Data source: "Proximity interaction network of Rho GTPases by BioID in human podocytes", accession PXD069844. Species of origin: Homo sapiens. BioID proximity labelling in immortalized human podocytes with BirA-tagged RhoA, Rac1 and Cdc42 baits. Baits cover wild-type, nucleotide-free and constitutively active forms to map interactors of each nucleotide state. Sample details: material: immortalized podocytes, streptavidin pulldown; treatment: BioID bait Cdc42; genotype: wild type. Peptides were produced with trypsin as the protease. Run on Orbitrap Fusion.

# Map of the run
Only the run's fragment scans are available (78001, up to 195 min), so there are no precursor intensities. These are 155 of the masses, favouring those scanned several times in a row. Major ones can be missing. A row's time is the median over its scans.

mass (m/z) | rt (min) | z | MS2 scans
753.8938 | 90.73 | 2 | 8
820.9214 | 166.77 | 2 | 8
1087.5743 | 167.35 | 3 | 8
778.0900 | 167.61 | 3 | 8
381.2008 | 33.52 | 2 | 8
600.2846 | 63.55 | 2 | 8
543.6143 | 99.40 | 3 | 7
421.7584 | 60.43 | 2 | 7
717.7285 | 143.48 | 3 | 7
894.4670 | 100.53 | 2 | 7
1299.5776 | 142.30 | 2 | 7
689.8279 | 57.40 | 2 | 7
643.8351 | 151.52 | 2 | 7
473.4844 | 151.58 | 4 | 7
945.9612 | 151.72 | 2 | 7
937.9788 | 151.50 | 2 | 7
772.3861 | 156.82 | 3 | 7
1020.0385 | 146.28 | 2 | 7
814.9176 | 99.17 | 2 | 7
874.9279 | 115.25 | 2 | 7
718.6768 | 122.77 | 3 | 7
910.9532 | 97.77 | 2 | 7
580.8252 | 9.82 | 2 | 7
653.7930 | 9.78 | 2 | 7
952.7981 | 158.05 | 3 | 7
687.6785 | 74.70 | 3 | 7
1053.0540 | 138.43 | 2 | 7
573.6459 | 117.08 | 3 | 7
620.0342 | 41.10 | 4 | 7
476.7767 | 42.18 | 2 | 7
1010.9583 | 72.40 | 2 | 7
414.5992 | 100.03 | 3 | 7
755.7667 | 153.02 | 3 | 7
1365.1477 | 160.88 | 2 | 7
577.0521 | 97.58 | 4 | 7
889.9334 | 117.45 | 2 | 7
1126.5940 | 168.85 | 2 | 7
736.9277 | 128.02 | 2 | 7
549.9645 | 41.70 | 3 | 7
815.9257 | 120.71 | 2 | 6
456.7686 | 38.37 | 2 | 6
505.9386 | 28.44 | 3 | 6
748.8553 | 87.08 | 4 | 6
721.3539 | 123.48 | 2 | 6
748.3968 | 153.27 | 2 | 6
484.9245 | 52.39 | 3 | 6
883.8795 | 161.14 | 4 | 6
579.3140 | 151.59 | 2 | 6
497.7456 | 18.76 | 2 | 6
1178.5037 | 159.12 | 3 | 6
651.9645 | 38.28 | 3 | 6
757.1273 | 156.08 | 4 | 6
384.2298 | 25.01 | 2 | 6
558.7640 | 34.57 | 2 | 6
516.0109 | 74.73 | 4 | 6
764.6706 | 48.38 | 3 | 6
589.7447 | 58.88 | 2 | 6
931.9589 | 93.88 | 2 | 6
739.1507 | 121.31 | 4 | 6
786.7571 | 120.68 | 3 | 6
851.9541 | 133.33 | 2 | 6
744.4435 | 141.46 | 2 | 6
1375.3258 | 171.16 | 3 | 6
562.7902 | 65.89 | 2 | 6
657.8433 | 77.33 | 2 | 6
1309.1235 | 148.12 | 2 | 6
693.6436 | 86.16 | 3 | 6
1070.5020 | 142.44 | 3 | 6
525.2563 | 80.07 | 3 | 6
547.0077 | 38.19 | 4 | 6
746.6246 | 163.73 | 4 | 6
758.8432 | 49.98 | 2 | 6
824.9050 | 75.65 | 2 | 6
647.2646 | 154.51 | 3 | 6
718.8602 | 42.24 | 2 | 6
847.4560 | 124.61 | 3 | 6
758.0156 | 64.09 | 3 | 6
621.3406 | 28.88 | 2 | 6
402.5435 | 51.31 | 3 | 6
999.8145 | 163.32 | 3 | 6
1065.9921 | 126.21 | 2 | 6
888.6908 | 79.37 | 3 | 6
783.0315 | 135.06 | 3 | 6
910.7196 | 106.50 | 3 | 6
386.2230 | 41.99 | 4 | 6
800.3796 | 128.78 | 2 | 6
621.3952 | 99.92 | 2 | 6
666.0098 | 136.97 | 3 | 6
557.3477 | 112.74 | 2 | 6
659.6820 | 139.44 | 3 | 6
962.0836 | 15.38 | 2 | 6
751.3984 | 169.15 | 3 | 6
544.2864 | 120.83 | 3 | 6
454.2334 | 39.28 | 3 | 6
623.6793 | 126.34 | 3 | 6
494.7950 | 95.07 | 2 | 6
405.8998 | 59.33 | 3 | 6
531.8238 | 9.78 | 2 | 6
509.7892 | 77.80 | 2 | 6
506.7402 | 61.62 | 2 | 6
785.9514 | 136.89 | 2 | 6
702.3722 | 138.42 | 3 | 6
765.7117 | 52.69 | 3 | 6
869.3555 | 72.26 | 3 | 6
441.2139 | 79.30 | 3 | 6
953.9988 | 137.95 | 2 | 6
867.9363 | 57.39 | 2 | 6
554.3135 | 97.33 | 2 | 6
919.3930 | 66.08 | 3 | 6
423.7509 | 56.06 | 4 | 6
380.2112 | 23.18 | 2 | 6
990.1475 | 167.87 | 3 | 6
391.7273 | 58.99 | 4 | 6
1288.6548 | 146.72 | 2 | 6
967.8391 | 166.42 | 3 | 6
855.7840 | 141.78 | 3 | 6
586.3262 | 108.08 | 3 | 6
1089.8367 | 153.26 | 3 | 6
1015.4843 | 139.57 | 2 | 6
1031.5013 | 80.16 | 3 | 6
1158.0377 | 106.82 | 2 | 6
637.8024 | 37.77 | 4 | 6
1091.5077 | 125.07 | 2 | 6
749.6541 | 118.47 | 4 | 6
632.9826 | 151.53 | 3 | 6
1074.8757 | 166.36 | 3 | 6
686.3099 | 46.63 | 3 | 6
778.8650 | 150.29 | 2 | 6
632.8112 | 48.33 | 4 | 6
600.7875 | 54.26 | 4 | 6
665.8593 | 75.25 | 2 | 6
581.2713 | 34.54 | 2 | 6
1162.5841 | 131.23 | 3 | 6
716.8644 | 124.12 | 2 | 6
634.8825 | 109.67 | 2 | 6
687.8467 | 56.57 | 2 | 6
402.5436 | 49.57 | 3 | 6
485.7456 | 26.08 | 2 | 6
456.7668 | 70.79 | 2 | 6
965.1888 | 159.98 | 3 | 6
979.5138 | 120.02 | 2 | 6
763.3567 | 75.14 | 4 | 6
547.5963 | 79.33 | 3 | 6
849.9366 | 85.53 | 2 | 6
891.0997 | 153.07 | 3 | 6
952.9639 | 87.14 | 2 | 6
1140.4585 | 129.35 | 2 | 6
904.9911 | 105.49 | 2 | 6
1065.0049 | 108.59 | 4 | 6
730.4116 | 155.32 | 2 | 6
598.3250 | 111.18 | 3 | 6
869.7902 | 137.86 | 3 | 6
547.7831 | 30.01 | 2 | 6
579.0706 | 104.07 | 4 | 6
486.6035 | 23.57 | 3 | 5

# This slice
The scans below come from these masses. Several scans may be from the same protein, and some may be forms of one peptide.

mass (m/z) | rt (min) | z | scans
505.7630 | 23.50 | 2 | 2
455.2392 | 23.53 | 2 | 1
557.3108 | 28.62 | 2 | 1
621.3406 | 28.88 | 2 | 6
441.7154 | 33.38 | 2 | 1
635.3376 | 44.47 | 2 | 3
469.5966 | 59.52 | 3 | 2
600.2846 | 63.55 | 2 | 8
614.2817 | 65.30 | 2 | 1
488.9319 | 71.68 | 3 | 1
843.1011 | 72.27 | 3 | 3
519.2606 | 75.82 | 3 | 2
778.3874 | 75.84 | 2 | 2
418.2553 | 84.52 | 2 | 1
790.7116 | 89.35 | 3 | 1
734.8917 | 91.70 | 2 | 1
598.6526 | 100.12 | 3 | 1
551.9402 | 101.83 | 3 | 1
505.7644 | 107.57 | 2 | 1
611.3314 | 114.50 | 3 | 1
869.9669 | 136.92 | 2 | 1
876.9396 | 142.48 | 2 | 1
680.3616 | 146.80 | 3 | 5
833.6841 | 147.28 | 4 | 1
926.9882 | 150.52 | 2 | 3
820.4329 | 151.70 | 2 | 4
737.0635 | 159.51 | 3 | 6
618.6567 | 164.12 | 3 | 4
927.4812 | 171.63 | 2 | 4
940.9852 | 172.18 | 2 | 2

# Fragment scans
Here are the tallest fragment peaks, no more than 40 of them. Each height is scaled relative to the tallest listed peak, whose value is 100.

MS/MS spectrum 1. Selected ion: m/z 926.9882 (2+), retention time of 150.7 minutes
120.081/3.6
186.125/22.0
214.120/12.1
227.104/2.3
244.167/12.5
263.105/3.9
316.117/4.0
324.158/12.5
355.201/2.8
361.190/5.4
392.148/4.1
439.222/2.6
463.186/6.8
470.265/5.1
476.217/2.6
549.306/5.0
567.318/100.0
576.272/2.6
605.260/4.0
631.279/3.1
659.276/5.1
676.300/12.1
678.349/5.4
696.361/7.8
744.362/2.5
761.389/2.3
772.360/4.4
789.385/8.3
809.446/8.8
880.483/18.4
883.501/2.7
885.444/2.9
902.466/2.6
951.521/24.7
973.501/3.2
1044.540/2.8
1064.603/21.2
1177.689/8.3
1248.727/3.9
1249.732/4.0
Peak identities: 244.17 -> y2 +PK; 470.27 -> y4 +PE; 567.32 -> y5 +P; 696.36 -> y6 +E; 809.45 -> y7 +L; 880.48 -> y8 +A; 951.52 -> y9 +A; 1064.60 -> y10 +L; 1177.69 -> y11 +I; 1248.73 -> y12 +A; 214.12 -> b2 +NV; 361.19 -> b3 +F; 476.22 -> b4 +D; 605.26 -> b5 +E; 676.30 -> b6 +A; 789.39 -> b7 +I; 902.47 -> b8 +L; 973.50 -> b9 +A; 1044.54 -> b10 +A; 355.20 -> y3-H2O; 549.31 -> y5-H2O; 678.35 -> y6-H2O; 659.28 -> b6-NH3; 772.36 -> b7-NH3; 885.44 -> b8-NH3; 186.13 -> a2; 761.39 -> a7; 227.10 -> int. EP; 263.11 -> int. FD; 316.12 -> int. DEA; 324.16 -> int. EPP; 392.15 -> int. FDE; 463.19 -> int. FDEA; 120.08 -> immonium F; 1249.73 -> y12 isotope
Leading candidate: NVFDEAILAALEPPEPK, probability 99%

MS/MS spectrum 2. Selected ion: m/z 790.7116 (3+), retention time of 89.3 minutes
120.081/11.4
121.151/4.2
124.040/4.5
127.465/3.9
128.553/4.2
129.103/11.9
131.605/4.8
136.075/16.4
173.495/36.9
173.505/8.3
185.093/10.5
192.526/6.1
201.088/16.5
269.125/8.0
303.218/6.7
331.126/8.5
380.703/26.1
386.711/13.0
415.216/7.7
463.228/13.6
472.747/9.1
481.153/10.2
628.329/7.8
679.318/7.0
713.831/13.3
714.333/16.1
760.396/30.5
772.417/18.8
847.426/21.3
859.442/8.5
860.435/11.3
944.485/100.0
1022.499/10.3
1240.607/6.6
Peak identities: 463.23 -> y5; 760.40 -> y8 +PSI; 380.70 -> y8++; 847.43 -> y9 +S; 944.49 -> y10 +P; 472.75 -> y10++; 201.09 -> b2 +AE; 628.33 -> b6; 713.83 -> b13++; 415.22 -> y9-H2O++; 185.09 -> int. PS; 331.13 -> int. TDN; 120.08 -> immonium F; 136.08 -> immonium Y; 714.33 -> b13++ isotope
Leading candidate: AEADKIYSFTDNAPSPSIGGSSR, probability 90%

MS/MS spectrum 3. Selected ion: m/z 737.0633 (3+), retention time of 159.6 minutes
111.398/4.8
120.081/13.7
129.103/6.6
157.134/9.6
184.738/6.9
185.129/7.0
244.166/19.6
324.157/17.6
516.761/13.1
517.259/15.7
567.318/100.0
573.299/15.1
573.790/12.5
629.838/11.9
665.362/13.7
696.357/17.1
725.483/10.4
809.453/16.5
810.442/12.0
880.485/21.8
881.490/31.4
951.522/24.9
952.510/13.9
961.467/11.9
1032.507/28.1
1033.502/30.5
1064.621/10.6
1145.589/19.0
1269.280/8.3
Peak identities: 244.17 -> y2 +PK; 567.32 -> y5 +PPE; 696.36 -> y6 +E; 809.45 -> y7 +L; 880.49 -> y8 +A; 951.52 -> y9 +A; 1064.62 -> y10 +L; 961.47 -> b8; 1032.51 -> b9 +A; 516.76 -> b9++; 1145.59 -> b10 +I; 573.30 -> b10++; 629.84 -> b11++ +L; 665.36 -> b12++ +A; 129.10 -> y1-H2O; 157.13 -> int. AI-CO; 185.13 -> int. AI; 324.16 -> int. EPP; 120.08 -> immonium F; 517.26 -> b9++ isotope; 1033.50 -> b9 isotope
Leading candidate: GLK[Carboxymethyl]NVFDEAILAALEPPEPK, probability 35%

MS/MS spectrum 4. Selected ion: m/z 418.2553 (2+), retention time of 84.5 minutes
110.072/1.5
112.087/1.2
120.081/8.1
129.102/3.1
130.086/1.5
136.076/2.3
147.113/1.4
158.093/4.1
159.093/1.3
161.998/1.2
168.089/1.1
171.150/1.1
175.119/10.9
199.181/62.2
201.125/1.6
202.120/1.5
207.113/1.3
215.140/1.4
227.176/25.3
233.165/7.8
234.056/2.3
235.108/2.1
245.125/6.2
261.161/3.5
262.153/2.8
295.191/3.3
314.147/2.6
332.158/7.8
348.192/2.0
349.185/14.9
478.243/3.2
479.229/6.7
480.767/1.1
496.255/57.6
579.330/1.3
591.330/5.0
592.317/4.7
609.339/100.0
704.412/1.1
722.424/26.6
Peak identities: 175.12 -> y1 +R; 262.15 -> y2 +S; 349.19 -> y3 +S; 496.26 -> y4 +F; 609.34 -> y5 +I; 722.42 -> y6 +L; 227.18 -> b2 +IL; 158.09 -> y1-NH3; 245.13 -> y2-NH3; 332.16 -> y3-NH3; 478.24 -> y4-H2O; 479.23 -> y4-NH3; 591.33 -> y5-H2O; 592.32 -> y5-NH3; 704.41 -> y6-H2O; 199.18 -> a2; 207.11 -> int. FS-CO; 233.17 -> int. IF-CO; 235.11 -> int. FS; 261.16 -> int. IF; 348.19 -> int. IFS; 112.09 -> immonium R-NH3; 120.08 -> immonium F
Leading candidate: ILIFSSR, probability 99%

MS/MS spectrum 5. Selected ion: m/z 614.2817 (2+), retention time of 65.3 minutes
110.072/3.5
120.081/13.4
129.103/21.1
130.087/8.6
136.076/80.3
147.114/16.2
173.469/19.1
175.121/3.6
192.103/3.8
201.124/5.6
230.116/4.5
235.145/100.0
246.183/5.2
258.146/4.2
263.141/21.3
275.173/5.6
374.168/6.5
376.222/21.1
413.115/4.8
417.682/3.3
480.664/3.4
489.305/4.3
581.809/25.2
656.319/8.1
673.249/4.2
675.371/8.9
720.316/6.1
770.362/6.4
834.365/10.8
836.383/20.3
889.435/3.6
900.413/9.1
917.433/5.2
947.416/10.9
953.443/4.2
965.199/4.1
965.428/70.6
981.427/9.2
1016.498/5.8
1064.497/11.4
Peak identities: 147.11 -> y1 +K; 275.17 -> y2 +Q; 376.22 -> y3 +T; 489.31 -> y4 +L; 675.37 -> y6 +S[Formyl]A; 836.38 -> y7 +C[Carboxymethyl]; 965.43 -> y8 +E; 1064.50 -> y9 +V; 263.14 -> b2 +YV; 129.10 -> y1-H2O; 130.09 -> y1-NH3; 258.15 -> y2-NH3; 947.42 -> y8-H2O; 235.15 -> a2; 230.12 -> int. TQ; 136.08 -> immonium Y
Leading candidate: YVEC[Carboxymethyl]S[Formyl]ALTQK, probability 90%

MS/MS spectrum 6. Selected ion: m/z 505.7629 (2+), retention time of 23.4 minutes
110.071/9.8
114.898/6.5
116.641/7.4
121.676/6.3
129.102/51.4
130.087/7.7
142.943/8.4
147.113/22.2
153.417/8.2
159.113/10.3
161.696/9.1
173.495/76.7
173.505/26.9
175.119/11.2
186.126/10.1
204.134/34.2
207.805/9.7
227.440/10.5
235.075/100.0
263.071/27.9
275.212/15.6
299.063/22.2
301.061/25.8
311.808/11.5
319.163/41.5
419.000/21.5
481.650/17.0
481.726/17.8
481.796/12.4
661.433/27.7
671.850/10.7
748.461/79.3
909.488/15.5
Peak identities: 147.11 -> y1 +K; 275.21 -> y2 +K; 661.43 -> y6; 748.46 -> y7 +S; 909.49 -> y8 +C[Carboxymethyl]; 263.07 -> b2 +TC[Carboxymethyl]; 129.10 -> y1-H2O; 130.09 -> y1-NH3; 235.08 -> a2
Leading candidate: TC[Carboxymethyl]STTALKK, probability 99%

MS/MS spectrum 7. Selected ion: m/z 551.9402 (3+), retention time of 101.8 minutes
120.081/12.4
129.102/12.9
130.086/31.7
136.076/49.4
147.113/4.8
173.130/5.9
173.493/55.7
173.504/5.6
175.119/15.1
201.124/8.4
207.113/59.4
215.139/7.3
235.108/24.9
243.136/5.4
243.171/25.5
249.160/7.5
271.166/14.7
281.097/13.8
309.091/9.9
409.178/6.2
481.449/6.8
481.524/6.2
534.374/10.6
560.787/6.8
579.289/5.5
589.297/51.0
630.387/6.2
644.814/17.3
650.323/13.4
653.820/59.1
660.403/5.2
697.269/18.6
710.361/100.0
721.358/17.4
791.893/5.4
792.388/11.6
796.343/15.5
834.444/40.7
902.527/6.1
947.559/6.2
Peak identities: 175.12 -> y1 +R; 630.39 -> y4 +WLR; 560.79 -> y8++; 589.30 -> y9++ +G; 653.82 -> y10++ +E; 710.36 -> y11++ +L; 791.89 -> y12++ +Y; 235.11 -> b2 +AY; 644.81 -> y10-H2O++; 207.11 -> a2; 215.14 -> int. LE-CO; 243.14 -> int. LE; 136.08 -> immonium Y
Leading candidate: AYLEGTC[Carboxymethyl]VEWLRR, probability 99%

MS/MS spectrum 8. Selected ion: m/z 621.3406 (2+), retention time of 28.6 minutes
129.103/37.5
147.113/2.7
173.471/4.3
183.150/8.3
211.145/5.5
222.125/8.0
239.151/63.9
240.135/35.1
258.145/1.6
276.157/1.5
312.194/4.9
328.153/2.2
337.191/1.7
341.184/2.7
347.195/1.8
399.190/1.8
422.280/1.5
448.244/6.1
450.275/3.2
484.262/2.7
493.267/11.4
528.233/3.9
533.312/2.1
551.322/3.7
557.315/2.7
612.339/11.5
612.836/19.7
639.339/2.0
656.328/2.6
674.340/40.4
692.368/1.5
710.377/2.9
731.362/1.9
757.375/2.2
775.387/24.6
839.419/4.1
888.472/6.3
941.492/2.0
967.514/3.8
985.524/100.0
Peak identities: 147.11 -> y1 +K; 276.16 -> y2 +E; 347.20 -> y3 +A; 448.24 -> y4 +T; 674.34 -> y6 +PE; 775.39 -> y7 +T; 888.47 -> y8 +I; 985.52 -> y9 +P; 493.27 -> y9++; 557.32 -> y10++ +K; 129.10 -> y1-H2O; 258.15 -> y2-H2O; 656.33 -> y6-H2O; 757.38 -> y7-H2O; 967.51 -> y9-H2O; 484.26 -> y9-H2O++; 239.15 -> b2-H2O; 240.14 -> b2-NH3; 337.19 -> b3-NH3; 450.28 -> b4-NH3; 551.32 -> b5-NH3; 612.34 -> prec-H2O++; 612.84 -> prec-NH3++; 183.15 -> int. PI-CO; 211.15 -> int. PI; 312.19 -> int. PIT; 328.15 -> int. TPE; 399.19 -> int. PETA; 528.23 -> int. PETAE; 639.34 -> int. PITPET
Leading candidate: QKPITPETAEK, probability 99%

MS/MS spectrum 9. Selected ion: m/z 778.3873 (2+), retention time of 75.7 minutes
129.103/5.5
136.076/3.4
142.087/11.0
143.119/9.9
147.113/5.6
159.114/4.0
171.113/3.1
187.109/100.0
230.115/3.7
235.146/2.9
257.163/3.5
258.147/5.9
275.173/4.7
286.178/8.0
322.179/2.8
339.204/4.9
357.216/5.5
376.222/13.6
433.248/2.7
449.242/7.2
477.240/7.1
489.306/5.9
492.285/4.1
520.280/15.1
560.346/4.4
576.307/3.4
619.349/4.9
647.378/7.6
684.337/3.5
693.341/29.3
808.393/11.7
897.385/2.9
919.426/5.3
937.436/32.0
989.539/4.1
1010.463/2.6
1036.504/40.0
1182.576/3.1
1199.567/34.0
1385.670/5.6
Compared with scan 5, this peptide measures about 328.21 Da heavier. The peaks in common include scan 5's y1, y2, y3 and y4.
Peak identities: 147.11 -> y1 +K; 275.17 -> y2 +Q; 376.22 -> y3 +T; 489.31 -> y4 +L; 560.35 -> y5 +A; 647.38 -> y6 +S; 808.39 -> y7 +C[Carboxymethyl]; 937.44 -> y8 +E; 1036.50 -> y9 +V; 1199.57 -> y10 +Y; 1385.67 -> y11 +K[Carboxymethyl]; 693.34 -> y11++; 171.11 -> b2 +AV; 357.22 -> b3 +K[Carboxymethyl]; 520.28 -> b4 +Y; 619.35 -> b5 +V; 129.10 -> y1-H2O; 257.16 -> y2-H2O; 258.15 -> y2-NH3; 919.43 -> y8-H2O; 684.34 -> y11-H2O++; 339.20 -> b3-H2O; 143.12 -> a2; 492.29 -> a4; 230.12 -> int. TQ; 286.18 -> int. VK[Carboxymethyl]; 449.24 -> int. VK[Carboxymethyl]Y; 136.08 -> immonium Y
Leading candidate: AVK[Carboxymethyl]YVEC[Carboxymethyl]SALTQK, probability 75%

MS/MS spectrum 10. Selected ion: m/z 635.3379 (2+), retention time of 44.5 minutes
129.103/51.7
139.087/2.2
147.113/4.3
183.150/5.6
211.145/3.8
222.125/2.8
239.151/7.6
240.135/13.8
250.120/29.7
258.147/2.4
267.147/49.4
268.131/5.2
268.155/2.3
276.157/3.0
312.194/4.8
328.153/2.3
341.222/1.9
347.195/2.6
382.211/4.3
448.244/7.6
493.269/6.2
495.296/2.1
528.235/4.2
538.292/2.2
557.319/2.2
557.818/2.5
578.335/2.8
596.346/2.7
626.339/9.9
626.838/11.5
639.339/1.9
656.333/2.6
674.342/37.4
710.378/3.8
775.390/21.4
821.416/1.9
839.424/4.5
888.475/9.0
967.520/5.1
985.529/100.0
Compared with scan 8, this peptide measures about 27.99 Da heavier. Shared peaks include that scan's y3, y4, y6, y7, y8, y9, y9++ and y10++.
Peak identities: 147.11 -> y1 +K; 276.16 -> y2 +E; 347.20 -> y3 +A; 448.24 -> y4 +T; 674.34 -> y6 +PE; 775.39 -> y7 +T; 888.48 -> y8 +I; 985.53 -> y9 +P; 493.27 -> y9++; 557.32 -> y10++ +K; 382.21 -> b3 +[Formyl]-QKP; 495.30 -> b4 +I; 596.35 -> b5 +T; 129.10 -> y1-H2O; 258.15 -> y2-H2O; 656.33 -> y6-H2O; 967.52 -> y9-H2O; 267.15 -> b2-H2O; 268.13 -> b2-NH3; 578.34 -> b5-H2O; 626.34 -> prec-H2O++; 183.15 -> int. PI-CO; 211.15 -> int. PI; 312.19 -> int. PIT; 328.15 -> int. TPE; 528.24 -> int. PETAE; 538.29 -> int. PITPE; 639.34 -> int. PITPET; 557.82 -> y10++ isotope; 626.84 -> prec-H2O++ isotope
Leading candidate: [Formyl]-QKPITPETAEK, probability 90%

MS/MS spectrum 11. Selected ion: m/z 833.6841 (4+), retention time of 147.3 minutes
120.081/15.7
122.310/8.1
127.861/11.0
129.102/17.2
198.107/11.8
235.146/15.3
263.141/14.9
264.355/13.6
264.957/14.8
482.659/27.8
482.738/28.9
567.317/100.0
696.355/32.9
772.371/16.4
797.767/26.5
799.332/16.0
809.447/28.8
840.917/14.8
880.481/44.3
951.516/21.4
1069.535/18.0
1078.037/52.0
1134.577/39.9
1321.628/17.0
Relative to scan 1, the neutral mass is about 1478.75 Da heavier. The peaks in common include that scan's y5, y6, y7, y8 and y9.
Peak identities: 567.32 -> y5; 696.36 -> y6 +E; 809.45 -> y7 +L; 880.48 -> y8 +A; 951.52 -> y9 +A; 263.14 -> b2 +YV; 1078.04 -> b19++; 1134.58 -> b20++ +I; 129.10 -> y1-H2O; 1069.54 -> b19-NH3++; 235.15 -> a2; 120.08 -> immonium F
Leading candidate: YVEC[Carboxymethyl]SALTQKGLKNVFDEAILAALEPPEPK, probability 90%

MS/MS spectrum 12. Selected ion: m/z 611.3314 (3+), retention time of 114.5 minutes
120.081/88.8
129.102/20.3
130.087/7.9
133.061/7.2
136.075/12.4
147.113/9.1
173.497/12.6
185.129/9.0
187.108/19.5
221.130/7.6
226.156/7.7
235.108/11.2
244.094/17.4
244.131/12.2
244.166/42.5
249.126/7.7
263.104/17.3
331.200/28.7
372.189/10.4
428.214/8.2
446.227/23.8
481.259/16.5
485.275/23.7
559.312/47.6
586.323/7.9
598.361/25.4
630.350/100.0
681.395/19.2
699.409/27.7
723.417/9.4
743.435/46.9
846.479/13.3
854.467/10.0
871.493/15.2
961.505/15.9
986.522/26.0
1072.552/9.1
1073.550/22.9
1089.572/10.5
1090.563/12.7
Peak identities: 147.11 -> y1 +K; 244.17 -> y2 +P; 331.20 -> y3 +S; 446.23 -> y4 +D; 559.31 -> y5 +L; 630.35 -> y6 +A; 743.44 -> y7 +L; 871.49 -> y8 +Q; 986.52 -> y9 +D; 372.19 -> b4; 485.28 -> b5 +I; 598.36 -> b6 +L; 699.41 -> b7 +T; 846.48 -> b8 +F; 961.51 -> b9 +D; 481.26 -> b9++; 1089.57 -> b10 +Q; 129.10 -> y1-H2O; 130.09 -> y1-NH3; 226.16 -> y2-H2O; 428.21 -> y4-H2O; 854.47 -> y8-NH3; 681.40 -> b7-H2O; 185.13 -> int. LA; 221.13 -> int. TF-CO; 235.11 -> int. FD-CO; 244.09 -> int. DQ; 244.13 -> int. GK[Carboxymethyl]; 249.13 -> int. TF; 263.10 -> int. FD; 120.08 -> immonium F
Leading candidate: AGGK[Carboxymethyl]ILTFDQLALDSPK, probability 65%

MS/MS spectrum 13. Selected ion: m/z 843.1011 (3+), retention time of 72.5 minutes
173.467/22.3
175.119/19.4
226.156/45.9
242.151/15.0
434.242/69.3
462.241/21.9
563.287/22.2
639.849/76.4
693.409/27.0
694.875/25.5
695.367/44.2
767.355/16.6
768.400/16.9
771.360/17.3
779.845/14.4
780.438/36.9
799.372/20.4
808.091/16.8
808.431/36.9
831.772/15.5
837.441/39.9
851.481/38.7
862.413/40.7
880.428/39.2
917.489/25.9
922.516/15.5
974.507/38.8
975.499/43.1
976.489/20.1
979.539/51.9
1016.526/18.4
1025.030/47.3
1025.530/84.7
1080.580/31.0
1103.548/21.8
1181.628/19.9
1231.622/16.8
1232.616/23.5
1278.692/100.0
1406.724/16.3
Peak identities: 175.12 -> y1 +R; 693.41 -> y6; 780.44 -> y7 +S; 851.48 -> y8 +A; 922.52 -> y9 +A; 979.54 -> y10 +G; 1080.58 -> y11 +T; 1181.63 -> y12 +T; 1278.69 -> y13 +P; 639.85 -> y13++; 974.51 -> y19++; 1025.03 -> y20++ +T; 880.43 -> b9; 694.88 -> y14-H2O++; 695.37 -> y14-NH3++; 1016.53 -> y20-NH3++; 462.24 -> b5-NH3; 563.29 -> b6-NH3; 862.41 -> b9-H2O; 975.50 -> b10-H2O; 976.49 -> b10-NH3; 1103.55 -> b11-H2O; 1231.62 -> b12-H2O; 1232.62 -> b12-NH3; 837.44 -> prec-NH3+++; 242.15 -> int. QL; 1025.53 -> y20++ isotope
Leading candidate: QPGPVTN[Deamidated]GQLQQPTTGAASGGYIKR, probability 45%; QPGPVTNGQLQ[Deamidated]QPTTGAASGGYIKR, probability 25%; QPGPVTNGQLQQ[Deamidated]PTTGAASGGYIKR, probability 20%; QPGPVTNGQ[Deamidated]LQQPTTGAASGGYIKR, probability 10%
The fragments leave the site open.

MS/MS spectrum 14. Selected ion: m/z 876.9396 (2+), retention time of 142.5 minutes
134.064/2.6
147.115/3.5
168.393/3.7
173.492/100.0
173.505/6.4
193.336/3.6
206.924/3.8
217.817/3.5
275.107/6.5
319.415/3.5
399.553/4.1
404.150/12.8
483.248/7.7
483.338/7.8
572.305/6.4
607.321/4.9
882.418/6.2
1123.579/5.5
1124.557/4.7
Peak identities: 147.12 -> y1 +K; 882.42 -> y7; 1123.58 -> y9 +LQ; 275.11 -> b2 +IC[Carboxymethyl]; 404.15 -> b3 +E
Leading candidate: IC[Carboxymethyl]EILLQYLQDESK, probability 90%

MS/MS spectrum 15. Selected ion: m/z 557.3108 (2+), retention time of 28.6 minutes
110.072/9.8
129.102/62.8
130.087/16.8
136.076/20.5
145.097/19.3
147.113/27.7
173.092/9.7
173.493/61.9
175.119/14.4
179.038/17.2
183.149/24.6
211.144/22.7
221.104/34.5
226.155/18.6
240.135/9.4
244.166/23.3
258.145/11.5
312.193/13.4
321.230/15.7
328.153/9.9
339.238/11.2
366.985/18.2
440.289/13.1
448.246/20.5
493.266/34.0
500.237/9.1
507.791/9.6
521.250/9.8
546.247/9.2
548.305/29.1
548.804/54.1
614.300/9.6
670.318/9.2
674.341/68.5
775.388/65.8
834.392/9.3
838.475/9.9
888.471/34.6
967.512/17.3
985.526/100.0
Relative to scan 8, this peptide measures about 128.06 Da lighter. The peaks in common include that scan's y1, y4, y6, y7, y8, y9 and y9++.
Peak identities: 147.11 -> y1 +K; 448.25 -> y4 +TAE; 674.34 -> y6 +PE; 775.39 -> y7 +T; 888.47 -> y8 +I; 985.53 -> y9 +P; 493.27 -> y9++; 226.16 -> b2 +KP; 339.24 -> b3 +I; 440.29 -> b4 +T; 838.48 -> b8; 967.51 -> b9 +E; 129.10 -> y1-H2O; 130.09 -> y1-NH3; 258.15 -> y2-H2O; 321.23 -> b3-H2O; 548.31 -> prec-H2O++; 548.80 -> prec-NH3++; 145.10 -> int. TA-CO; 173.09 -> int. TA; 183.15 -> int. PI-CO; 211.14 -> int. PI; 312.19 -> int. PIT; 328.15 -> int. TPE
Leading candidate: KPITPETAEK, probability 99%

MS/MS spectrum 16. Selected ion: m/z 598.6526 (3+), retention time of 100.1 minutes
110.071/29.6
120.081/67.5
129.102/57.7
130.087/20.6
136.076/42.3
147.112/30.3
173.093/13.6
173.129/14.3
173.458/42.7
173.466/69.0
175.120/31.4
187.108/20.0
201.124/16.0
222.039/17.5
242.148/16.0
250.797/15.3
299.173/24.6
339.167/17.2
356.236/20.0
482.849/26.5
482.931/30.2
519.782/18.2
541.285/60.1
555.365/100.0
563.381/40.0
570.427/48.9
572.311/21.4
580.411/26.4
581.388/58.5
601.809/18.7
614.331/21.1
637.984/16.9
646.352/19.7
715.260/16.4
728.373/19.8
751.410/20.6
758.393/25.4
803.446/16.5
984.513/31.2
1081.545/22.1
Peak identities: 147.11 -> y1 +K; 572.31 -> y5; 758.39 -> y7 +VS; 984.51 -> y9 +PE; 1081.55 -> y10 +P; 541.29 -> y10++; 299.17 -> b4; 129.10 -> y1-H2O; 130.09 -> y1-NH3; 201.12 -> y2-NH3; 120.08 -> immonium F
Leading candidate: LGGAVPFAPPEVSPEQAK, probability 90%

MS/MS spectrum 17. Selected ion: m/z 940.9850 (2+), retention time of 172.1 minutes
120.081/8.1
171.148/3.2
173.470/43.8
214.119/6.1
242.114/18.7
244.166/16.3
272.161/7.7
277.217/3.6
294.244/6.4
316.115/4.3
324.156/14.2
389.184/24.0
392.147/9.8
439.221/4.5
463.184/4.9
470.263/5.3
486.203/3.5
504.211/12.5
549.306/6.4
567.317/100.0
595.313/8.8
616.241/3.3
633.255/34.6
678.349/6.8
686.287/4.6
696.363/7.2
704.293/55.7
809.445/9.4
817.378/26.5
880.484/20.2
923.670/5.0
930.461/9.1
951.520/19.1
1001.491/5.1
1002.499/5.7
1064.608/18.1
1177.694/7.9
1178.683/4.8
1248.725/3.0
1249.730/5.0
Relative to scan 1, the neutral mass is about 27.99 Da heavier. Shared peaks include scan 1's y5, y6, y7, y8, y9, y10, y11 and y12. Shifted by that mass: scan 1's b2 to 242.11, b3 to 389.18, b4 to 504.21, b5 to 633.26, b6 to 704.29.
Peak identities: 244.17 -> y2 +PK; 470.26 -> y4 +PE; 567.32 -> y5 +P; 696.36 -> y6 +E; 809.45 -> y7 +L; 880.48 -> y8 +A; 951.52 -> y9 +A; 1064.61 -> y10 +L; 1177.69 -> y11 +I; 1248.73 -> y12 +A; 242.11 -> b2 +[Formyl]-NV; 389.18 -> b3 +F; 504.21 -> b4 +D; 633.26 -> b5 +E; 704.29 -> b6 +A; 817.38 -> b7 +I; 930.46 -> b8 +L; 1001.49 -> b9 +A; 549.31 -> y5-H2O; 678.35 -> y6-H2O; 486.20 -> b4-H2O; 686.29 -> b6-H2O; 214.12 -> a2; 316.12 -> int. DEA; 324.16 -> int. EPP; 392.15 -> int. FDE; 463.18 -> int. FDEA; 120.08 -> immonium F; 1002.50 -> b9 isotope
Leading candidate: [Formyl]-NVFDEAILAALEPPEPK, probability 90%

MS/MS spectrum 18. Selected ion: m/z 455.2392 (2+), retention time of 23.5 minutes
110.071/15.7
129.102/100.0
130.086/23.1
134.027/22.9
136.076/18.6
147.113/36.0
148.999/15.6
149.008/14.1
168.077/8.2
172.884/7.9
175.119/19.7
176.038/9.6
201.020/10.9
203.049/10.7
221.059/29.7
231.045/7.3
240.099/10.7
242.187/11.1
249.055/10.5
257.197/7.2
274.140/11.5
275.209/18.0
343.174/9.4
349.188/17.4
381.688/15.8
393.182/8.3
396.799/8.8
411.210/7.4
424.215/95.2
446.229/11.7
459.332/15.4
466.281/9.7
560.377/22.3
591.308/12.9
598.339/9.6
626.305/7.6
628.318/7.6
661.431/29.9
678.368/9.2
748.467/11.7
Relative to scan 6, this peptide measures about 101.05 Da lighter. The peaks in common include scan 6's y1, y2, y6 and y7.
Peak identities: 147.11 -> y1 +K; 275.21 -> y2 +K; 459.33 -> y4 +AL; 560.38 -> y5 +T; 661.43 -> y6 +T; 748.47 -> y7 +S; 249.06 -> b2 +C[Carboxymethyl]S; 129.10 -> y1-H2O; 130.09 -> y1-NH3; 257.20 -> y2-H2O; 231.05 -> b2-H2O; 134.03 -> a1; 221.06 -> a2; 446.23 -> prec-H2O++; 274.14 -> int. TTA
Leading candidate: C[Carboxymethyl]STTALKK, probability 99%

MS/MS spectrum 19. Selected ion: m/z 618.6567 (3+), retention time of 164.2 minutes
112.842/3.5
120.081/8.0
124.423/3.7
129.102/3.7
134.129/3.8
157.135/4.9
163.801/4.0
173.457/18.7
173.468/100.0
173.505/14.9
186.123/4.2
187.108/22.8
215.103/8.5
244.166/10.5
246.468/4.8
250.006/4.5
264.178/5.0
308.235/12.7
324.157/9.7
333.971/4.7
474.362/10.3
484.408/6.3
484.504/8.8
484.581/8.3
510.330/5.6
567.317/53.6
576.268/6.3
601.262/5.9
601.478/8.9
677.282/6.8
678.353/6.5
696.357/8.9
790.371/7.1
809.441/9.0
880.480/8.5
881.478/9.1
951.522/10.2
Relative to scan 1, the neutral mass is about 0.99 Da heavier. The peaks in common include scan 1's y2, y5, y6, y7, y8 and y9. Moved by the same mass: that scan's b2 to 215.10, b6 to 677.28, b7 to 790.37.
Peak identities: 244.17 -> y2 +PK; 187.11 -> y3++ +E; 567.32 -> y5 +PP; 696.36 -> y6 +E; 809.44 -> y7 +L; 880.48 -> y8 +A; 951.52 -> y9 +A; 215.10 -> b2 +N[Deamidated]V; 677.28 -> b6; 790.37 -> b7 +I; 129.10 -> y1-H2O; 678.35 -> y6-H2O; 324.16 -> int. EPP; 120.08 -> immonium F; 881.48 -> y8 isotope
Leading candidate: N[Deamidated]VFDEAILAALEPPEPK, probability 98%

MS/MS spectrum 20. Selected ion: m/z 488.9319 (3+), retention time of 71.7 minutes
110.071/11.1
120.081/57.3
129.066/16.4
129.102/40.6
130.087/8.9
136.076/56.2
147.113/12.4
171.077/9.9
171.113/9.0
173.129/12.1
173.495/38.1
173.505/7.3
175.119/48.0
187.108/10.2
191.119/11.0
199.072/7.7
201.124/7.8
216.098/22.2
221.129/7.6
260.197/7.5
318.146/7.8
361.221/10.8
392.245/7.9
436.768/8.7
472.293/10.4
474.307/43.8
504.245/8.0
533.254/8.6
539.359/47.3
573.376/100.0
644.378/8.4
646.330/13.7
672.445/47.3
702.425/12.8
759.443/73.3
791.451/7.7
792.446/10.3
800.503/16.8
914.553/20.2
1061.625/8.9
Peak identities: 175.12 -> y1 +R; 361.22 -> y2 +K[Carboxymethyl]; 474.31 -> y3 +L; 573.38 -> y4 +V; 672.45 -> y5 +V; 800.50 -> y6 +Q; 914.55 -> y7 +N; 1061.63 -> y8 +F; 216.10 -> b2 +TN; 392.25 -> y6-NH3++; 199.07 -> b2-NH3; 120.08 -> immonium F
Leading candidate: TNSTFNQVVLK[Carboxymethyl]R, probability 75%

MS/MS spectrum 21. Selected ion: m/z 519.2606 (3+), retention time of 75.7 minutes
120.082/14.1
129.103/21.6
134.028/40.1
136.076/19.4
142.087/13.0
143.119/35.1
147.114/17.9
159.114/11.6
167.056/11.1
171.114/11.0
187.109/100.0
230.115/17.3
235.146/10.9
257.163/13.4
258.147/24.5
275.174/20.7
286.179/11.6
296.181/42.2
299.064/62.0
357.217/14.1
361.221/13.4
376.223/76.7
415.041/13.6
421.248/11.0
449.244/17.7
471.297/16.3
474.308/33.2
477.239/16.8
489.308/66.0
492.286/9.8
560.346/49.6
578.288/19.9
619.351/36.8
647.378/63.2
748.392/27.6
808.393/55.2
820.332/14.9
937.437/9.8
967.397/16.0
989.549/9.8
Against scan 5, the neutral mass is about 328.21 Da heavier. Recurring here: that scan's y1, y2, y3 and y4.
Peak identities: 147.11 -> y1 +K; 275.17 -> y2 +Q; 376.22 -> y3 +T; 489.31 -> y4 +L; 560.35 -> y5 +A; 647.38 -> y6 +S; 808.39 -> y7 +C[Carboxymethyl]; 937.44 -> y8 +E; 171.11 -> b2 +AV; 357.22 -> b3 +K[Carboxymethyl]; 619.35 -> b5 +YV; 748.39 -> b6 +E; 129.10 -> y1-H2O; 257.16 -> y2-H2O; 258.15 -> y2-NH3; 471.30 -> y4-H2O; 143.12 -> a2; 230.12 -> int. TQ; 286.18 -> int. VK[Carboxymethyl]; 449.24 -> int. VK[Carboxymethyl]Y; 578.29 -> int. K[Carboxymethyl]YVE; 136.08 -> immonium Y
Leading candidate: AVK[Carboxymethyl]YVEC[Carboxymethyl]SALTQK, probability 75%

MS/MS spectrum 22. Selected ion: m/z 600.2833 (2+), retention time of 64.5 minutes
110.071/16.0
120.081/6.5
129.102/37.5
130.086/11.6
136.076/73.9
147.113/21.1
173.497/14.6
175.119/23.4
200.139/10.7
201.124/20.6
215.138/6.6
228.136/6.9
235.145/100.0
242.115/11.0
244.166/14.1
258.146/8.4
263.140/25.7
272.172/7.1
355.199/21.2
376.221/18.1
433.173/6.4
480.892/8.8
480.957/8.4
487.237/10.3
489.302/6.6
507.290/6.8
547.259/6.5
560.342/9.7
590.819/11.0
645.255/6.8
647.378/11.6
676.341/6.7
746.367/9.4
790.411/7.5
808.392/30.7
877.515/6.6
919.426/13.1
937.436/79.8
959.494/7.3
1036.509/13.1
Relative to scan 5, this peptide measures about 28.00 Da lighter. Shared peaks include that scan's b2, y1, y3 and y4. Moved by the same mass: scan 5's y6 to 647.38, y7 to 808.39, y8 to 937.44, y9 to 1036.51.
Peak identities: 147.11 -> y1 +K; 376.22 -> y3 +TQ; 489.30 -> y4 +L; 560.34 -> y5 +A; 647.38 -> y6 +S; 808.39 -> y7 +C[Carboxymethyl]; 937.44 -> y8 +E; 1036.51 -> y9 +V; 263.14 -> b2 +YV; 129.10 -> y1-H2O; 130.09 -> y1-NH3; 258.15 -> y2-NH3; 919.43 -> y8-H2O; 235.15 -> a2; 215.14 -> int. LT; 136.08 -> immonium Y
Leading candidate: YVEC[Carboxymethyl]SALTQK, probability 99%

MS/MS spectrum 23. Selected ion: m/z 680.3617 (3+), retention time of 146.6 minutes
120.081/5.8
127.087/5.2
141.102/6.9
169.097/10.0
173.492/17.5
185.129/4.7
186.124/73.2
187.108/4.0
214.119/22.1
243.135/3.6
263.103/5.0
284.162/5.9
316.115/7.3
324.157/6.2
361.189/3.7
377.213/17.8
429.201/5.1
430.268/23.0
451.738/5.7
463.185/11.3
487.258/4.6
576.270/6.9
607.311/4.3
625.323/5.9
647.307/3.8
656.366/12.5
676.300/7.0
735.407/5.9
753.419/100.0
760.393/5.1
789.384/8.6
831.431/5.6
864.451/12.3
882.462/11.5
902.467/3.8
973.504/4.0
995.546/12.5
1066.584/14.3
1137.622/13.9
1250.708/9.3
Against scan 1, this peptide measures about 186.10 Da heavier. Shared peaks include that scan's b2, b3, b6, b7, b8 and b9. Moved by the same mass: that scan's y2 to 430.27 (y3 here), y4 to 656.37 (y5 here), y5 to 753.42 (y6 here), y6 to 882.46 (y7 here), y7 to 995.55 (y8 here).
Peak identities: 430.27 -> y3 +PK[Carboxymethyl]K; 656.37 -> y5 +PE; 753.42 -> y6 +P; 377.21 -> y6++; 882.46 -> y7 +E; 995.55 -> y8 +L; 1066.58 -> y9 +A; 1137.62 -> y10 +A; 1250.71 -> y11 +L; 214.12 -> b2 +NV; 361.19 -> b3 +F; 676.30 -> b6 +DEA; 789.38 -> b7 +I; 902.47 -> b8 +L; 973.50 -> b9 +A; 735.41 -> y6-H2O; 864.45 -> y7-H2O; 186.12 -> a2; 185.13 -> int. AI; 243.14 -> int. LE; 263.10 -> int. FD; 284.16 -> int. PK[Carboxymethyl]; 316.12 -> int. DEA; 324.16 -> int. EPP; 429.20 -> int. DEAI; 463.19 -> int. FDEA; 607.31 -> int. PPEPK[Carboxymethyl]; 120.08 -> immonium F
Leading candidate: NVFDEAILAALEPPEPK[Carboxymethyl]K, probability 50%; NVFDEAILAALEPPEPKK[Carboxymethyl], probability 20%
The fragments leave the site open.

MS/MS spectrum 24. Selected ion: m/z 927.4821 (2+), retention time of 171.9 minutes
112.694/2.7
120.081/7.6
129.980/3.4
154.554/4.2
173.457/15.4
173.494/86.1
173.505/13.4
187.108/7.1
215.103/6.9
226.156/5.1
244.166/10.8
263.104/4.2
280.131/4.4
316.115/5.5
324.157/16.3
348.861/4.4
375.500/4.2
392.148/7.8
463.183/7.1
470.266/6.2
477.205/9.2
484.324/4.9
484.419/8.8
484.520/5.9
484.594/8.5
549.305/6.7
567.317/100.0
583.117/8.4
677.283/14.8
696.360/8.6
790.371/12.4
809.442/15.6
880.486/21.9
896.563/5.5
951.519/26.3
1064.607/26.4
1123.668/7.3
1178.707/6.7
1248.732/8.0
The same neutral mass as scan 19, in a different charge state, but 8 min later. Shared peaks include scan 19's b6, b7, y2, y5, y6, y7, y8 and y9.
Peak identities: 244.17 -> y2 +PK; 470.27 -> y4 +PE; 567.32 -> y5 +P; 696.36 -> y6 +E; 809.44 -> y7 +L; 880.49 -> y8 +A; 951.52 -> y9 +A; 1064.61 -> y10 +L; 1248.73 -> y12 +AI; 215.10 -> b2 +N[Deamidated]V; 477.21 -> b4 +FD; 677.28 -> b6 +EA; 790.37 -> b7 +I; 226.16 -> y2-H2O; 549.31 -> y5-H2O; 187.11 -> a2; 263.10 -> int. FD; 316.12 -> int. DEA; 324.16 -> int. EPP; 392.15 -> int. FDE; 463.18 -> int. FDEA; 120.08 -> immonium F
Leading candidate: N[Deamidated]VFDEAILAALEPPEPK, probability 98%

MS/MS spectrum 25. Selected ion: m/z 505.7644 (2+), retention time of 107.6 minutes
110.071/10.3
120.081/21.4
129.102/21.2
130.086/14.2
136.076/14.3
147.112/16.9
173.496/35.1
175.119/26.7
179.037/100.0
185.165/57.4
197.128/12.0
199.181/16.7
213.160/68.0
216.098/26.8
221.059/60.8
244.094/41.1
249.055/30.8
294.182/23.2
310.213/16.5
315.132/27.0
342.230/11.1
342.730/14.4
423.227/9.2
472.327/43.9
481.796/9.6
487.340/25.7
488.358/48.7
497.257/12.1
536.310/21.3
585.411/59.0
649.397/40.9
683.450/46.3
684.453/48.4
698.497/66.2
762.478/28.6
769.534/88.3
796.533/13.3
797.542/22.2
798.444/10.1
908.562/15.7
Peak identities: 147.11 -> y1 +K; 294.18 -> y2 +F; 423.23 -> y3 +E; 536.31 -> y4 +L; 649.40 -> y5 +I; 762.48 -> y6 +I; 249.06 -> b2 +SC[Carboxymethyl]; 129.10 -> y1-H2O; 130.09 -> y1-NH3; 221.06 -> a2; 497.26 -> prec-NH3++; 120.08 -> immonium F
Leading candidate: SC[Carboxymethyl]IILEFK, probability 99%

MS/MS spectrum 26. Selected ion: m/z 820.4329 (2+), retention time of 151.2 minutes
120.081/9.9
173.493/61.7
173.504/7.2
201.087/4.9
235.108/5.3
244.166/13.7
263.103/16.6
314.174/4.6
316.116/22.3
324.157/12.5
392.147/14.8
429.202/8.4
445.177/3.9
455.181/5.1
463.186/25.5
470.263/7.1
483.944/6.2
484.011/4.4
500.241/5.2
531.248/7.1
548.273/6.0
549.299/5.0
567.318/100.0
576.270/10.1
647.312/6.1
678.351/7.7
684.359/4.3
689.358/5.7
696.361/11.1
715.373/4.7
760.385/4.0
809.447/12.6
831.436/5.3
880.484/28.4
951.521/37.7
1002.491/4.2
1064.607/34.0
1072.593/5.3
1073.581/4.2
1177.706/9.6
Compared with scan 1, this peptide measures about 213.11 Da lighter. Shared peaks include that scan's y2, y4, y5, y6, y7, y8, y9 and y10. Moved by the same mass: that scan's b4 to 263.10 (b2 here), b5 to 392.15 (b3 here), b6 to 463.19 (b4 here), b7 to 576.27 (b5 here), b8 to 689.36 (b6 here).
Peak identities: 244.17 -> y2 +PK; 470.26 -> y4 +PE; 567.32 -> y5 +P; 696.36 -> y6 +E; 809.45 -> y7 +L; 880.48 -> y8 +A; 951.52 -> y9 +A; 1064.61 -> y10 +L; 263.10 -> b2 +FD; 392.15 -> b3 +E; 463.19 -> b4 +A; 576.27 -> b5 +I; 689.36 -> b6 +L; 760.39 -> b7 +A; 831.44 -> b8 +A; 678.35 -> y6-H2O; 445.18 -> b4-H2O; 235.11 -> a2; 548.27 -> a5; 201.09 -> int. EA; 314.17 -> int. EAI; 316.12 -> int. DEA; 324.16 -> int. EPP; 429.20 -> int. DEAI; 120.08 -> immonium F
Leading candidate: FDEAILAALEPPEPK, probability 99%

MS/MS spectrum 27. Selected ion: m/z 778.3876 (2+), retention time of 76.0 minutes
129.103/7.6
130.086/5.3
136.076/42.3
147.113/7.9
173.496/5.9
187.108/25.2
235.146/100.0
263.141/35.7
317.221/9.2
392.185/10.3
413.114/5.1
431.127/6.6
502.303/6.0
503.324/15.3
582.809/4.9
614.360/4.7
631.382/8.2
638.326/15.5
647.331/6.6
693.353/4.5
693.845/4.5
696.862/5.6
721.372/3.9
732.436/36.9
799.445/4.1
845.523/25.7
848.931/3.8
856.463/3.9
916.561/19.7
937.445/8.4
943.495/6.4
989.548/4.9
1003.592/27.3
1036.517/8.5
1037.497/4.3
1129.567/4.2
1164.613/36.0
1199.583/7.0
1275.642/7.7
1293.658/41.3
Relative to scan 22, this peptide measures about 356.21 Da heavier. The peaks in common include that scan's b2 and y1. Shifted by that mass: that scan's y3 to 732.44 (y6 here), y4 to 845.52 (y7 here), y5 to 916.56 (y8 here), y6 to 1003.59 (y9 here), y7 to 1164.61 (y10 here).
Peak identities: 147.11 -> y1 +K; 317.22 -> y3 +GL; 503.32 -> y4 +K[Carboxymethyl]; 631.38 -> y5 +Q; 732.44 -> y6 +T; 845.52 -> y7 +L; 916.56 -> y8 +A; 1003.59 -> y9 +S; 502.30 -> y9++; 1164.61 -> y10 +C[Carboxymethyl]; 582.81 -> y10++; 1293.66 -> y11 +E; 647.33 -> y11++; 696.86 -> y12++ +V; 263.14 -> b2 +YV; 392.19 -> b3 +E; 129.10 -> y1-H2O; 130.09 -> y1-NH3; 614.36 -> y5-NH3; 1275.64 -> y11-H2O; 638.33 -> y11-H2O++; 235.15 -> a2; 136.08 -> immonium Y
Leading candidate: YVEC[Carboxymethyl]SALTQK[Carboxymethyl]GLK, probability 75%

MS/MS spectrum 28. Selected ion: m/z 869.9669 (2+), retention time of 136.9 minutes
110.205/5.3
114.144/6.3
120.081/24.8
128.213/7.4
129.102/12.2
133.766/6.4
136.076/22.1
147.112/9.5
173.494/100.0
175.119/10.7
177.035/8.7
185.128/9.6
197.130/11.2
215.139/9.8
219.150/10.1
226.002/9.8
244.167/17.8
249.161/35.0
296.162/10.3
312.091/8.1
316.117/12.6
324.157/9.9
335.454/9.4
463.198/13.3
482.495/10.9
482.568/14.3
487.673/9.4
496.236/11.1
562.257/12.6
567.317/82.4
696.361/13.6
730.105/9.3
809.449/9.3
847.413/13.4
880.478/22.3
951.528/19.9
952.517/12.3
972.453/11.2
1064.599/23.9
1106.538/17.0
Against scan 26, this peptide measures about 99.07 Da heavier. The peaks in common include that scan's y2, y5, y6, y7, y8, y9 and y10. Shifted by that mass: that scan's b4 to 562.26 (b5 here).
Peak identities: 147.11 -> y1 +K; 244.17 -> y2 +P; 567.32 -> y5 +PPE; 696.36 -> y6 +E; 809.45 -> y7 +L; 880.48 -> y8 +A; 951.53 -> y9 +A; 1064.60 -> y10 +L; 562.26 -> b5; 129.10 -> y1-H2O; 219.15 -> a2; 316.12 -> int. DEA; 324.16 -> int. EPP; 120.08 -> immonium F
Leading candidate: VFDEAILAALEPPEPK, probability 99%

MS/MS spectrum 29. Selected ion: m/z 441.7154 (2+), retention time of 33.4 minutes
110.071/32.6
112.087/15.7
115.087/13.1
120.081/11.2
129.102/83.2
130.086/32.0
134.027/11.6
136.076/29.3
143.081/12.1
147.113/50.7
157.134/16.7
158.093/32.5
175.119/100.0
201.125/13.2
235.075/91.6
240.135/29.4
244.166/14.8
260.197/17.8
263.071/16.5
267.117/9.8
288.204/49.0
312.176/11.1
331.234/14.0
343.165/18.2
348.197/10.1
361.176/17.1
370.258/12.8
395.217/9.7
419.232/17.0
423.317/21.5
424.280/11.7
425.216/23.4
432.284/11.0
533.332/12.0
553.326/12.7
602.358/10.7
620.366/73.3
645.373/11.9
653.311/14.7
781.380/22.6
Relative to scan 6, this peptide measures about 128.10 Da lighter. The peaks in common include that scan's b2 and y1. Shifted by that mass: that scan's y6 to 533.33 (y5 here), y7 to 620.37 (y6 here), y8 to 781.38 (y7 here).
Peak identities: 147.11 -> y1 +K; 260.20 -> y2 +L; 331.23 -> y3 +A; 432.28 -> y4 +T; 533.33 -> y5 +T; 620.37 -> y6 +S; 781.38 -> y7 +C[Carboxymethyl]; 263.07 -> b2 +TC[Carboxymethyl]; 129.10 -> y1-H2O; 130.09 -> y1-NH3; 602.36 -> y6-H2O; 235.08 -> a2; 361.18 -> int. STTA
Leading candidate: TC[Carboxymethyl]STTALK, probability 99%

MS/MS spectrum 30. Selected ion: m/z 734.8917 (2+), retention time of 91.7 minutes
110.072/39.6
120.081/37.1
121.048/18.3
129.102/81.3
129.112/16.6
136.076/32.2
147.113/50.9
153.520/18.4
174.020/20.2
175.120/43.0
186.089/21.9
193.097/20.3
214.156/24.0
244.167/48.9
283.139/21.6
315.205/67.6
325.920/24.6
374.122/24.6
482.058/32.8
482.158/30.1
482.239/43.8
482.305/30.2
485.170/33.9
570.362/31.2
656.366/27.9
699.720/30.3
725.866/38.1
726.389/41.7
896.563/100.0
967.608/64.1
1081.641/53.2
Peak identities: 147.11 -> y1 +K; 244.17 -> y2 +P; 315.21 -> y3 +A; 570.36 -> y6 +AAI; 896.56 -> y10; 967.61 -> y11 +A; 1081.64 -> y12 +N; 129.10 -> y1-H2O; 482.31 -> y5-NH3; 485.17 -> b6-NH3; 726.39 -> prec-NH3++; 186.09 -> int. AN
Leading candidate: SGDGANAGGLVAAIAPK, probability 90%

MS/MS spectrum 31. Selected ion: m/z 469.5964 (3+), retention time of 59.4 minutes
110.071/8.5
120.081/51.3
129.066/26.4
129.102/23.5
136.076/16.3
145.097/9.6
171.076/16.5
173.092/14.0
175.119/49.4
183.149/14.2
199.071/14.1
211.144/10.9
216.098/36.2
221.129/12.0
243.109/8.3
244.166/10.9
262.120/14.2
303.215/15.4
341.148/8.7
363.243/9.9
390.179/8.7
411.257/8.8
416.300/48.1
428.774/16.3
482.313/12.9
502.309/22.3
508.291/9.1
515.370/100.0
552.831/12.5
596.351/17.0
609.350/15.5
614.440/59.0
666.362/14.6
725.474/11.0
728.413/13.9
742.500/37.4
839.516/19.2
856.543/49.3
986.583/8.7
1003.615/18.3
Peak identities: 175.12 -> y1 +R; 303.22 -> y2 +K; 416.30 -> y3 +L; 515.37 -> y4 +V; 614.44 -> y5 +V; 742.50 -> y6 +Q; 856.54 -> y7 +N; 428.77 -> y7++; 1003.62 -> y8 +F; 502.31 -> y8++; 552.83 -> y9++ +T; 596.35 -> y10++ +S; 216.10 -> b2 +TN; 725.47 -> y6-NH3; 363.24 -> y6-NH3++; 839.52 -> y7-NH3; 986.58 -> y8-NH3; 199.07 -> b2-NH3; 243.11 -> int. NQ; 262.12 -> int. FN; 390.18 -> int. FNQ; 120.08 -> immonium F
Leading candidate: TNSTFNQVVLKR, probability 99%

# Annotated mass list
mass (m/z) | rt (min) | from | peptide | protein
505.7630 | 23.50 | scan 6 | TC[Carboxymethyl]STTALKK | HP1BP3
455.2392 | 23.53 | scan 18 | C[Carboxymethyl]STTALKK | HP1BP3
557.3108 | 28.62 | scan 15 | KPITPETAEK | CDC42
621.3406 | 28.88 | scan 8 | QKPITPETAEK | CDC42
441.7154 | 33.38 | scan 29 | TC[Carboxymethyl]STTALK | HP1BP3
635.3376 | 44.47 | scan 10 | [Formyl]-QKPITPETAEK | CDC42
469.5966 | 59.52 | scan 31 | TNSTFNQVVLKR | RPL18
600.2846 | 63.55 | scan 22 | YVEC[Carboxymethyl]SALTQK | CDC42 (or a close relative)
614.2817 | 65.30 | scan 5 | YVEC[Carboxymethyl]S[Formyl]ALTQK | CDC42 (or a close relative)
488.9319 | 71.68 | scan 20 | TNSTFNQVVLK[Carboxymethyl]R (uncertain) | RPL18, if the peptide is right
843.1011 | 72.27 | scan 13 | QPGPVTN[Deamidated]GQLQQPTTGAASGGYIKR (site uncertain) | SNAP23
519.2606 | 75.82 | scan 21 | AVK[Carboxymethyl]YVEC[Carboxymethyl]SALTQK (uncertain) | CDC42, if the peptide is right
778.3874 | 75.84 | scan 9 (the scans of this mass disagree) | AVK[Carboxymethyl]YVEC[Carboxymethyl]SALTQK (uncertain) | CDC42, if the peptide is right
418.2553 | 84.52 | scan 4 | ILIFSSR | BRIX1
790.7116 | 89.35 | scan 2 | AEADKIYSFTDNAPSPSIGGSSR | ZNF609
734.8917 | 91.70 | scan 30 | SGDGANAGGLVAAIAPK | ZNF609
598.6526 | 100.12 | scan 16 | LGGAVPFAPPEVSPEQAK | Uncharacterized protein FLJ45252 (Q6ZSR9)
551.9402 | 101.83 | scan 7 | AYLEGTC[Carboxymethyl]VEWLRR | HLA-C
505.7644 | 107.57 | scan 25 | SC[Carboxymethyl]IILEFK | CPSF3
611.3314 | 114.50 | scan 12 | AGGK[Carboxymethyl]ILTFDQLALDSPK (uncertain) | RPL18, if the peptide is right
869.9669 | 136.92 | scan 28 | VFDEAILAALEPPEPK | CDC42
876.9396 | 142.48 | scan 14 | IC[Carboxymethyl]EILLQYLQDESK | SENP2
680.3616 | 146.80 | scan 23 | NVFDEAILAALEPPEPK[Carboxymethyl]K (uncertain) | CDC42, if the peptide is right
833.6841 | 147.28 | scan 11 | YVEC[Carboxymethyl]SALTQKGLKNVFDEAILAALEPPEPK | CDC42
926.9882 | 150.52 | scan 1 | NVFDEAILAALEPPEPK | CDC42
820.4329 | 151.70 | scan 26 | FDEAILAALEPPEPK | CDC42
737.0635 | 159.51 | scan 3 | GLK[Carboxymethyl]NVFDEAILAALEPPEPK (only a guess) | CDC42, if the peptide is right
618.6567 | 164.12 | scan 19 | N[Deamidated]VFDEAILAALEPPEPK | CDC42
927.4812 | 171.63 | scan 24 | N[Deamidated]VFDEAILAALEPPEPK | CDC42
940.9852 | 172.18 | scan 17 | [Formyl]-NVFDEAILAALEPPEPK | CDC42

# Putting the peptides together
- Scans 1, 5, 8, 10, 11, 15, 17, 19, 22, 24, 26 and 28: 7 peptides of Cell division control protein 42 homolog (CDC42, P60953). These scans cover residues 134-144 and 154-183 of its 191 residues. 1 of the peptides could also come from a close relative. Scans 3, 9, 21, 23 and 27 may belong here too.
- Scans 2 and 30: 2 peptides of Zinc finger protein 609 (ZNF609, O15014). These scans cover residues 125-141 and 790-812 of its 1411 residues.
- Scans 6, 18 and 29: 3 peptides of Heterochromatin protein 1-binding protein 3 (HP1BP3, Q5SSJ5). These scans cover residues 358-366 of its 553 residues.